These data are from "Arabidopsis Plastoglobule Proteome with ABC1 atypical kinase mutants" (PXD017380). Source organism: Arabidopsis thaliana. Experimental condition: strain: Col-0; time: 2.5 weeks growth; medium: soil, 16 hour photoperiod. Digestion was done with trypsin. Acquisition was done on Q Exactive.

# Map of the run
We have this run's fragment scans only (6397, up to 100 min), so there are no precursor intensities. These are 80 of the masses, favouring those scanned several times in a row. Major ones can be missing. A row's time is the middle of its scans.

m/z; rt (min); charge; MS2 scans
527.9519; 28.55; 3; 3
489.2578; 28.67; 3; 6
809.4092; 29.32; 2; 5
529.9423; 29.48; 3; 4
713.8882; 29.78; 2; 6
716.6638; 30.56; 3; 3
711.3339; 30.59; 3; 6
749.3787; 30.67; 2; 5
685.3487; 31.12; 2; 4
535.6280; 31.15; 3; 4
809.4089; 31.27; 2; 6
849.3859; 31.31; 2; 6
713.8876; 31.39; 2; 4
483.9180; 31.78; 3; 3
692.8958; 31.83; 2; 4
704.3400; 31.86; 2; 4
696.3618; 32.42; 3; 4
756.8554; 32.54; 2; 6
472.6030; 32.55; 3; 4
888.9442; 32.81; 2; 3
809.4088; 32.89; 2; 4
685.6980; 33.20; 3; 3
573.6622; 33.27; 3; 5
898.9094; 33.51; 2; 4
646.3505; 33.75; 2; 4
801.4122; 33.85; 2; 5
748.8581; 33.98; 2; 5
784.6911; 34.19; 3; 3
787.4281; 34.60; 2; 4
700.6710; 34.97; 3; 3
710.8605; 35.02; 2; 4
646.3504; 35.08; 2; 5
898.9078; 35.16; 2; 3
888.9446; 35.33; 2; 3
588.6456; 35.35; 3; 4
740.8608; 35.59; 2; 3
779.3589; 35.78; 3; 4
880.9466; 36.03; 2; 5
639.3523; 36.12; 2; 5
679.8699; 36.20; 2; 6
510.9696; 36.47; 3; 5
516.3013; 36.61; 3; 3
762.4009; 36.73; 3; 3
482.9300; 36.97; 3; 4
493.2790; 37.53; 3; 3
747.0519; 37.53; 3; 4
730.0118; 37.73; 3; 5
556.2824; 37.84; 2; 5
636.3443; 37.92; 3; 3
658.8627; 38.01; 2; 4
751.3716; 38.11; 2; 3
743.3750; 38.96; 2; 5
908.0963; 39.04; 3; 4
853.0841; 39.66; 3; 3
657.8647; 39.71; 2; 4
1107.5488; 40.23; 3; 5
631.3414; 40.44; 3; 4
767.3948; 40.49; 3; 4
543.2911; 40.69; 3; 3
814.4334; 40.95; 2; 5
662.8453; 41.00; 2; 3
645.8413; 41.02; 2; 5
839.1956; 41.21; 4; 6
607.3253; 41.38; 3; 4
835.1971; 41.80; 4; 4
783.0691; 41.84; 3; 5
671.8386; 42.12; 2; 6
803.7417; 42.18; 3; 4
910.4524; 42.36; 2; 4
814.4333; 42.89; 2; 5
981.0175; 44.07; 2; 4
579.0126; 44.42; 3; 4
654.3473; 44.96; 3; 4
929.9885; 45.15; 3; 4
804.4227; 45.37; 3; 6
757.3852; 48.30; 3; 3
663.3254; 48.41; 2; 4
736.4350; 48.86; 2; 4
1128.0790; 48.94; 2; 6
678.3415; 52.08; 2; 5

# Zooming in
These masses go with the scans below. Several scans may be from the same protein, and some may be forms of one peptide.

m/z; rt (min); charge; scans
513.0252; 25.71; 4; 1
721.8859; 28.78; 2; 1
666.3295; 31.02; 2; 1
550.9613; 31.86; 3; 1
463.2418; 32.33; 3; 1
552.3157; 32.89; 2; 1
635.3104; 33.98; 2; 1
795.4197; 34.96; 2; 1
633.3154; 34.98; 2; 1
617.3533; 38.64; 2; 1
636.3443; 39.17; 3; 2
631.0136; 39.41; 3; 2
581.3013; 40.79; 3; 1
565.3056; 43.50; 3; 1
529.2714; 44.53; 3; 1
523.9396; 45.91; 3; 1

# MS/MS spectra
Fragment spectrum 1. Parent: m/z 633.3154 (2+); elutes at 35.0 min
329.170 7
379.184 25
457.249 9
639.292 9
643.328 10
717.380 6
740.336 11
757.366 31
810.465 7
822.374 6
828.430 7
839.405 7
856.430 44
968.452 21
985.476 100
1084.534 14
Peak assignments:
b4	457.249
b5 +W	643.328
b6 +N	757.366
b6^2	379.184
b7 +V	856.430
b8 +E	985.476
b9 +V	1084.534
b6-NH3	740.336
b7-NH3	839.405
b8-NH3	968.452
Match: KAEQWNVEVY
Confidence in the match: very high, 99%
Source protein: Ferredoxin--NADP reductase, leaf isozyme 2, chloroplastic (LFNR2, Q8W493)

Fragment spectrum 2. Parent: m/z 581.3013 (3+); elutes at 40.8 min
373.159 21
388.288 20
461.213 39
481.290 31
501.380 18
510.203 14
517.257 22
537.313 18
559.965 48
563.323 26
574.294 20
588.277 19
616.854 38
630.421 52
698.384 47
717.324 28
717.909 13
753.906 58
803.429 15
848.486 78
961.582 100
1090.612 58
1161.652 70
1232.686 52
Peak assignments:
y3 +LKK	388.288
y4 +L	501.380
y5 +E	630.421
y6 +W[Dioxidation]	848.486
y7 +L	961.582
y7^2	481.290
y8 +E	1090.612
y9 +A	1161.652
y10 +A	1232.686
y10^2	616.854
y11^2 +Y	698.384
b4	510.203
y12-NH3^2	753.906
b6-CH4SO	588.277
b7-CH4SO	717.324
parent-CH4SO^3	559.965
Match: M[Oxidation]AQYAAELW[Dioxidation]ELLKK
Confidence in the match: high, 90%
Source protein: Ferredoxin--NADP reductase, leaf isozyme 2, chloroplastic (LFNR2, Q8W493)

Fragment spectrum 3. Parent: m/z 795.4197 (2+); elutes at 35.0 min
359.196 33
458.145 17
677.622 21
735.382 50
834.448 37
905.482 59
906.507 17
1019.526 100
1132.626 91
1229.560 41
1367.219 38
Peak assignments:
y6	735.382
y7 +V	834.448
y8 +A	905.482
y9 +N	1019.526
y10 +I	1132.626
Match: GVATEINAVNYVSPR
Confidence in the match: high, 90%
Source protein: Photosystem II CP43 reaction center protein (psbC, P56778)

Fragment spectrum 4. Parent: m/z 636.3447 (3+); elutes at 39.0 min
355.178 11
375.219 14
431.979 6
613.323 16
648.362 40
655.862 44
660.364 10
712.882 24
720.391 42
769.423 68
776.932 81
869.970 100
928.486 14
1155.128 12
Peak assignments:
y6	660.364
y9 +GPN	928.486
y12^2 +P[Oxidation]LR	655.862
y13^2 +E	720.391
y14^2 +L	776.932
y15^2 +W	869.970
b3 +APW	355.178
Match: APWLEP[Oxidation]LRGPNGLDLSR
Confidence in the match: very low, 35%
Source protein: Photosystem II CP43 reaction center protein (psbC, P56778), if the peptide is right

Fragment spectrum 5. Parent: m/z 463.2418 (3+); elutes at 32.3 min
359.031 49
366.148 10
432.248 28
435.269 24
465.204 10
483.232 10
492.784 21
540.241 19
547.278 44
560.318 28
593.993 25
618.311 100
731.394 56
Peak assignments:
y4	432.248
y5 +D	547.278
y6 +A	618.311
y7 +I	731.394
b6-H2O	540.241
Match: EGQSVGVIADGIDK
Confidence in the match: high, 90%
Source protein: Ferredoxin--NADP reductase, leaf isozyme 2, chloroplastic (LFNR2, Q8W493)

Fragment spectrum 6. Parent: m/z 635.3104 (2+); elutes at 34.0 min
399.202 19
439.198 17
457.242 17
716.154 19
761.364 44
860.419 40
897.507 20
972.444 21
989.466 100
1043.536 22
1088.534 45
Compared with scan 1, this peptide measures about 3.99 Da heavier. Recurring here: scan 1's b4. Moved by the same mass: scan 1's b6 to 761.364, b7 to 860.419, b8 to 989.466, b9 to 1088.534.
Peak assignments:
b4	457.242
b6 +W[Trp->Kynurenin]N	761.364
b7 +V	860.419
b8 +E	989.466
b9 +V	1088.534
b8-NH3	972.444
Match: KAEQW[Trp->Kynurenin]NVEVY
Confidence in the match: high, 85%
Source protein: Ferredoxin--NADP reductase, leaf isozyme 2, chloroplastic (LFNR2, Q8W493)

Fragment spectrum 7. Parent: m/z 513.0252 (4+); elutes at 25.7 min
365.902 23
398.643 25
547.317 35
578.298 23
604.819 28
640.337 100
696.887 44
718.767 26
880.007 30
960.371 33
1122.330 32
Peak assignments:
y10^2	547.317
y11^2 +D	604.819
y12^2 +A	640.337
y13^2 +I	696.887
Match: EGQSVGVIADGIDKNGKPHK
Confidence in the match: low, 60%
Source protein: Ferredoxin--NADP reductase, leaf isozyme 2, chloroplastic (LFNR2, Q8W493), if the peptide is right

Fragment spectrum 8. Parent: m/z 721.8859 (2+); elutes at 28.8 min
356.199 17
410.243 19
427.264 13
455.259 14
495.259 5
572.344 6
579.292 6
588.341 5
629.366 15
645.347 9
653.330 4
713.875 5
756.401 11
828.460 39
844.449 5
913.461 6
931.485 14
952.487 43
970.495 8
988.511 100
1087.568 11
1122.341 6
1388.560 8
Peak assignments:
y6	588.341
y7 +G	645.347
y9 +AQ	844.449
y10 +S	931.485
y11 +G	988.511
y12 +V	1087.568
b4	356.199
b5 +V	455.259
y8-NH3	756.401
y10-H2O	913.461
y11-H2O	970.495
b6-NH3	495.259
b8-NH3	653.330
a5	427.264
Match: LGANVGSAQGP[Oxidation]TGLGK
Confidence in the match: very low, 25%
Source protein: Photosystem II CP43 reaction center protein (psbC, P56778), if the peptide is right

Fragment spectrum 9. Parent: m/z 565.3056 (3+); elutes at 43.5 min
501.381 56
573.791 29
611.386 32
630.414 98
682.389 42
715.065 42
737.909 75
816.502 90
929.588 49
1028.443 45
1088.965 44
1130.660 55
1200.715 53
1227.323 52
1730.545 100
Peak assignments:
y4	501.381
y5 +E	630.414
y6 +W	816.502
y7 +L	929.588
y10 +AAE	1200.715
y11^2 +Y	682.389
y12-NH3^2	737.909
Match: MAQYAAELWELLKK
Confidence in the match: high, 90%
Source protein: Ferredoxin--NADP reductase, leaf isozyme 2, chloroplastic (LFNR2, Q8W493)

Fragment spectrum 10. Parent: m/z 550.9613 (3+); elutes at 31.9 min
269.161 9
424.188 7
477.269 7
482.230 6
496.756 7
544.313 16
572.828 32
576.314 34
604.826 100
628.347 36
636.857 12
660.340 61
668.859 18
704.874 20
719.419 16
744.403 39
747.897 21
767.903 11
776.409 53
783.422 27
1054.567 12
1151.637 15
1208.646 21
Peak assignments:
y6	783.422
y8^2 +GL	477.269
y9 +T	1054.567
y10 +P	1151.637
y10^2	576.314
y11 +G	1208.646
y11^2	604.826
y12^2 +Q	668.859
y14^2 +SA	747.897
y15^2 +G	776.409
y6-CH4SO	719.419
y11-CH4SO^2	572.828
y12-CH4SO^2	636.857
y12-NH3^2	660.340
y15-CH4SO^2	744.403
b6-H2O	482.230
Match: VGSAQGPTGLGKYLM[Oxidation]R
Confidence in the match: very high, 99%
Source protein: Photosystem II CP43 reaction center protein (psbC, P56778)

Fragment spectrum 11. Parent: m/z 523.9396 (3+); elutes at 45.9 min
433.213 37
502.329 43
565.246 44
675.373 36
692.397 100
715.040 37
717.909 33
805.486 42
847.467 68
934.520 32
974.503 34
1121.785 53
Peak assignments:
y4	502.329
y5 +W[Trp->Kynurenin]	692.397
y6 +L	805.486
y7 +E	934.520
b5	565.246
y5-NH3	675.373
internal ELW[Trp->Kynurenin]	433.213
Match: MAQYAAELW[Trp->Kynurenin]ELLK
Confidence in the match: low, 40%
Source protein: Ferredoxin--NADP reductase, leaf isozyme 2, chloroplastic (LFNR2, Q8W493), if the peptide is right

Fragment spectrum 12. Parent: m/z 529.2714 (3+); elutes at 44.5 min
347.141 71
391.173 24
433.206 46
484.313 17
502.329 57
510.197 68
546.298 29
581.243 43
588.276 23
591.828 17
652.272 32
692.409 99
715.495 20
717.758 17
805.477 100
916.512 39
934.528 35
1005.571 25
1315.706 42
Compared with scan 2, this peptide measures about 156.09 Da lighter. Recurring here: scan 2's b4. Shifted by that mass: that scan's y6 to 692.409 (y5 here), y7 to 805.477 (y6 here), y8 to 934.528 (y7 here), y9 to 1005.571 (y8 here).
Peak assignments:
y4	502.329
y5 +W[Trp->Kynurenin]	692.409
y6 +L	805.477
y7 +E	934.528
y8 +A	1005.571
b3 +M[Oxidation]AQ	347.141
b4 +Y	510.197
b5 +A	581.243
b6 +A	652.272
y4-H2O	484.313
y7-H2O	916.512
internal LW[Trp->Kynurenin]EL	546.298
Match: M[Oxidation]AQYAAELW[Trp->Kynurenin]ELLK
Confidence in the match: high, 90%
Source protein: Ferredoxin--NADP reductase, leaf isozyme 2, chloroplastic (LFNR2, Q8W493)

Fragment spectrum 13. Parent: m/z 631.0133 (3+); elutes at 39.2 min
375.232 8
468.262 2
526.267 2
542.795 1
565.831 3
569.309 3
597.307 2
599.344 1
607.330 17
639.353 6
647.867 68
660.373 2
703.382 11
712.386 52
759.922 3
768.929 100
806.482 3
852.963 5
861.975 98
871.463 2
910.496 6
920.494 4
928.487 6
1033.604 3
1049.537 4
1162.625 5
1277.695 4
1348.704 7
Peak assignments:
y3 +LSR	375.232
y6 +GLD	660.373
y8 +PN	871.463
y9 +G	928.487
y10^2 +R	542.795
y11^2 +L	599.344
y12^2 +P	647.867
y13^2 +E	712.386
y14^2 +L	768.929
y15^2 +W	861.975
y16^2 +P	910.496
b4	468.262
b5 +E	597.307
y12-NH3	1277.695
y12-NH3^2	639.353
y13-H2O^2	703.382
y14-H2O^2	759.922
y15-H2O^2	852.963
b11-H2O^2	607.330
a5	569.309
internal PWLE	526.267
Match: APWLEPLRGPNGLDLSR
Confidence in the match: very high, 99%
Source protein: Photosystem II CP43 reaction center protein (psbC, P56778)

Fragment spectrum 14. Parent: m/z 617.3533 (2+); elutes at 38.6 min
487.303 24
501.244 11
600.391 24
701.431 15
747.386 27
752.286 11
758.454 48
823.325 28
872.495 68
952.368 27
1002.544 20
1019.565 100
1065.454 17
Peak assignments:
y5	487.303
y7 +TL	701.431
y8 +G	758.454
y9 +N	872.495
y10 +F	1019.565
Match: TLFNGTLALAGR
Confidence in the match: very high, 99%
Source protein: Photosystem II CP43 reaction center protein (psbC, P56778)

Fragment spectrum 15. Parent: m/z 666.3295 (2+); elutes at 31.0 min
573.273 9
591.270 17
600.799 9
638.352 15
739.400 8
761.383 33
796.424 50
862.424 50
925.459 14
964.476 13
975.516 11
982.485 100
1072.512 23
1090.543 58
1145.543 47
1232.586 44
Peak assignments:
y6	638.352
y7 +T	739.400
y8 +G	796.424
y9 +E	925.459
y10 +G	982.485
y11 +Y	1145.543
y11^2	573.273
y12 +S	1232.586
y10-H2O	964.476
Match: VSYGEGTFGTVSK
Confidence in the match: very high, 99%
Source protein: Branched-chain-amino-acid aminotransferase 3, chloroplastic (BCAT3, Q9M401)
Likely also present: IQDLTGLSGEGNK/2 at m/z 666.35, with y6 591.270, y8 761.383, y9 862.424, y10 975.516, y11 1090.543

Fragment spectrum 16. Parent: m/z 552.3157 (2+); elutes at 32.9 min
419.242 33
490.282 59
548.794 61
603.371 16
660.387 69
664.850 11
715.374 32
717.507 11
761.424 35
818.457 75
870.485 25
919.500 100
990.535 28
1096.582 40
Peak assignments:
y3 +PFR	419.242
y4 +A	490.282
y5 +I	603.371
y6 +G	660.387
y7 +T	761.424
y8 +G	818.457
y9 +T	919.500
y10 +A	990.535
Match: LATGTGIAPFR
Confidence in the match: very high, 99%
Source protein: Ferredoxin--NADP reductase, leaf isozyme 2, chloroplastic (LFNR2, Q8W493)

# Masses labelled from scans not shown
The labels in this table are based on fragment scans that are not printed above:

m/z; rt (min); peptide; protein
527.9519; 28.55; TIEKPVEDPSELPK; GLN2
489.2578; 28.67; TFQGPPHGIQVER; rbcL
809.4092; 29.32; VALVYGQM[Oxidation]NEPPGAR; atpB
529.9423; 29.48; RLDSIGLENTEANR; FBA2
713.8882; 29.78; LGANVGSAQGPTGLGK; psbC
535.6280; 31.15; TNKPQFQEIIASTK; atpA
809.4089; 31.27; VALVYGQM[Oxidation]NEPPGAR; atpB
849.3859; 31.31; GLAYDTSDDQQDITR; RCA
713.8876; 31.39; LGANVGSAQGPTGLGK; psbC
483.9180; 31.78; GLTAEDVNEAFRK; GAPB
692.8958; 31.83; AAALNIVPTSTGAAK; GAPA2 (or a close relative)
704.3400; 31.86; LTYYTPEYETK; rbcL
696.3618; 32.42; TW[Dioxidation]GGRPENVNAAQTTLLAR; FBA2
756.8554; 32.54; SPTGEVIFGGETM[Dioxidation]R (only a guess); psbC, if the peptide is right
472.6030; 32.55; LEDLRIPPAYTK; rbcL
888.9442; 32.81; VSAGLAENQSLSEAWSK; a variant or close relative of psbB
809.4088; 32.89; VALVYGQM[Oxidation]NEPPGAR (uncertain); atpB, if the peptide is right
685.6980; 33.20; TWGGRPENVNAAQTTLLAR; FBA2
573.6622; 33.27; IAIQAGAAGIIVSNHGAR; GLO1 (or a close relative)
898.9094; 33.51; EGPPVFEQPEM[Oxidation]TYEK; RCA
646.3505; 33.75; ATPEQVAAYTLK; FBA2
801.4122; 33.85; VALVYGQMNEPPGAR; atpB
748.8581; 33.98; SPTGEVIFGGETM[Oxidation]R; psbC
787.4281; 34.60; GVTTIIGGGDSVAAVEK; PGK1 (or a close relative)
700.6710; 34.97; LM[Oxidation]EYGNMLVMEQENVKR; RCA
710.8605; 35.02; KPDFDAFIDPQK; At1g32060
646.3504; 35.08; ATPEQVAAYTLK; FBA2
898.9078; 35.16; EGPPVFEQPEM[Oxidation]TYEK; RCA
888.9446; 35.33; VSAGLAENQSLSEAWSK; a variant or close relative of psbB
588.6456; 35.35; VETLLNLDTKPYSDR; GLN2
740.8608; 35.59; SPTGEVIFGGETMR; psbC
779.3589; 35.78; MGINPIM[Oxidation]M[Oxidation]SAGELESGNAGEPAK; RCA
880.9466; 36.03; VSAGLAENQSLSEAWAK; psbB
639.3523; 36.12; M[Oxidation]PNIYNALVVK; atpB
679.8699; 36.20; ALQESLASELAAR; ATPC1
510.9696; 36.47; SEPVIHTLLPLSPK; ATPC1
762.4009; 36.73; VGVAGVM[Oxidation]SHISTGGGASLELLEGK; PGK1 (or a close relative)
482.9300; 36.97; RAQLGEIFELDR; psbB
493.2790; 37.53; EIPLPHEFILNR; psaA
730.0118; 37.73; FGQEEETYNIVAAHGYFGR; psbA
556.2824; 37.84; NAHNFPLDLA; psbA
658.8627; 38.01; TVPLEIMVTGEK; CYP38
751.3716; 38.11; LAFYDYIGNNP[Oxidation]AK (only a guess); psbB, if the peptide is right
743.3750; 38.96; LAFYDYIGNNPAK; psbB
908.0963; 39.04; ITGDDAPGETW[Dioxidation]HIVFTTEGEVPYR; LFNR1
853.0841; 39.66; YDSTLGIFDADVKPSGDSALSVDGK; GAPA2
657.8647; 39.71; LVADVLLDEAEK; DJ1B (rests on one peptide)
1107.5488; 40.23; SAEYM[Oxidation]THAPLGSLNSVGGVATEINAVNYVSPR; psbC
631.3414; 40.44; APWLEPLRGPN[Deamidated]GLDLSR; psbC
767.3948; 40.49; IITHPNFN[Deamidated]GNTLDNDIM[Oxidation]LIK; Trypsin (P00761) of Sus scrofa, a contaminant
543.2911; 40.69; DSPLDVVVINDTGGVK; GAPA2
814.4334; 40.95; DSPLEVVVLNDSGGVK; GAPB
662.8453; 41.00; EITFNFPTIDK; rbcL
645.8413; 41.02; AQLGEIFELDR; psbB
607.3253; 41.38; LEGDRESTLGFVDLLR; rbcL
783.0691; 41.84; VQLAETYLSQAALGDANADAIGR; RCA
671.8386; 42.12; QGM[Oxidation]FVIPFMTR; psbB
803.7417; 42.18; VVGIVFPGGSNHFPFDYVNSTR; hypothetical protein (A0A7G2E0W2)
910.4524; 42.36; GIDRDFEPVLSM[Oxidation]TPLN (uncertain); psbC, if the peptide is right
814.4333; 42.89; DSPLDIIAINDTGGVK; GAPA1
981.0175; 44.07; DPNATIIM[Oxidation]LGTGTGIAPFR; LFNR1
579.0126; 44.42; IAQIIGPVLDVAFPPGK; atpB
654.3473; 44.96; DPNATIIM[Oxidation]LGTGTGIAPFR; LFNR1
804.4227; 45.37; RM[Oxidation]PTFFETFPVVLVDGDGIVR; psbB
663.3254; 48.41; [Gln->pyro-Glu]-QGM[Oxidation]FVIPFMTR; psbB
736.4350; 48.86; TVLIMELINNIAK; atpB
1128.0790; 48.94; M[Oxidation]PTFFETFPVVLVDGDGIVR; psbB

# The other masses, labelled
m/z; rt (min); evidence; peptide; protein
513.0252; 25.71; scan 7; EGQSVGVIADGIDKNGKPHK (uncertain); LFNR2, if the peptide is right
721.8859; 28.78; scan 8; LGANVGSAQGP[Oxidation]TGLGK (only a guess); psbC, if the peptide is right
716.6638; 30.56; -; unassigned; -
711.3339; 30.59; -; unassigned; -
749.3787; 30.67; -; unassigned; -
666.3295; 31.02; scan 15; VSYGEGTFGTVSK; BCAT3
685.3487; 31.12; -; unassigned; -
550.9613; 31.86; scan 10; VGSAQGPTGLGKYLM[Oxidation]R; psbC
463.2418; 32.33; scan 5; EGQSVGVIADGIDK; LFNR2
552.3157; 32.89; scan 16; LATGTGIAPFR; LFNR2
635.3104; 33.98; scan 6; KAEQW[Trp->Kynurenin]NVEVY; LFNR2
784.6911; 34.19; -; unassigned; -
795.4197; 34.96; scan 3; GVATEINAVNYVSPR; psbC
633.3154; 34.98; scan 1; KAEQWNVEVY; LFNR2
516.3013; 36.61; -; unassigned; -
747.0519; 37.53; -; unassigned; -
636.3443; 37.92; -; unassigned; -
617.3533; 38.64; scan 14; TLFNGTLALAGR; psbC
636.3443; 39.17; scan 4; APWLEP[Oxidation]LRGPNGLDLSR (only a guess); psbC, if the peptide is right
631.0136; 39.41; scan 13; APWLEPLRGPNGLDLSR; psbC
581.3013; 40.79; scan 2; M[Oxidation]AQYAAELW[Dioxidation]ELLKK; LFNR2
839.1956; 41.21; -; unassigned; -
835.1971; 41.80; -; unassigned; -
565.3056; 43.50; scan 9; MAQYAAELWELLKK; LFNR2
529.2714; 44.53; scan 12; M[Oxidation]AQYAAELW[Trp->Kynurenin]ELLK; LFNR2
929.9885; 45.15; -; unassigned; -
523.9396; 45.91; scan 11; MAQYAAELW[Trp->Kynurenin]ELLK (only a guess); LFNR2, if the peptide is right
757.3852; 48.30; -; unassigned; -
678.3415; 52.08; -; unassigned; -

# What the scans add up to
- Scans 1, 2, 5, 6, 9, 12 and 16: 5 peptides of Ferredoxin--NADP reductase, leaf isozyme 2, chloroplastic (LFNR2, Q8W493). These scans cover residues 127-140, 223-233, 306-319 and 360-369 of its 369 residues. Scans 7 and 11 may belong here too.
- Scans 3, 10, 13 and 14: 4 peptides of Photosystem II CP43 reaction center protein (psbC, P56778). These scans cover residues 15-26, 328-343, 363-379 and 409-423 of its 473 residues. Scans 4 and 8 may belong here too.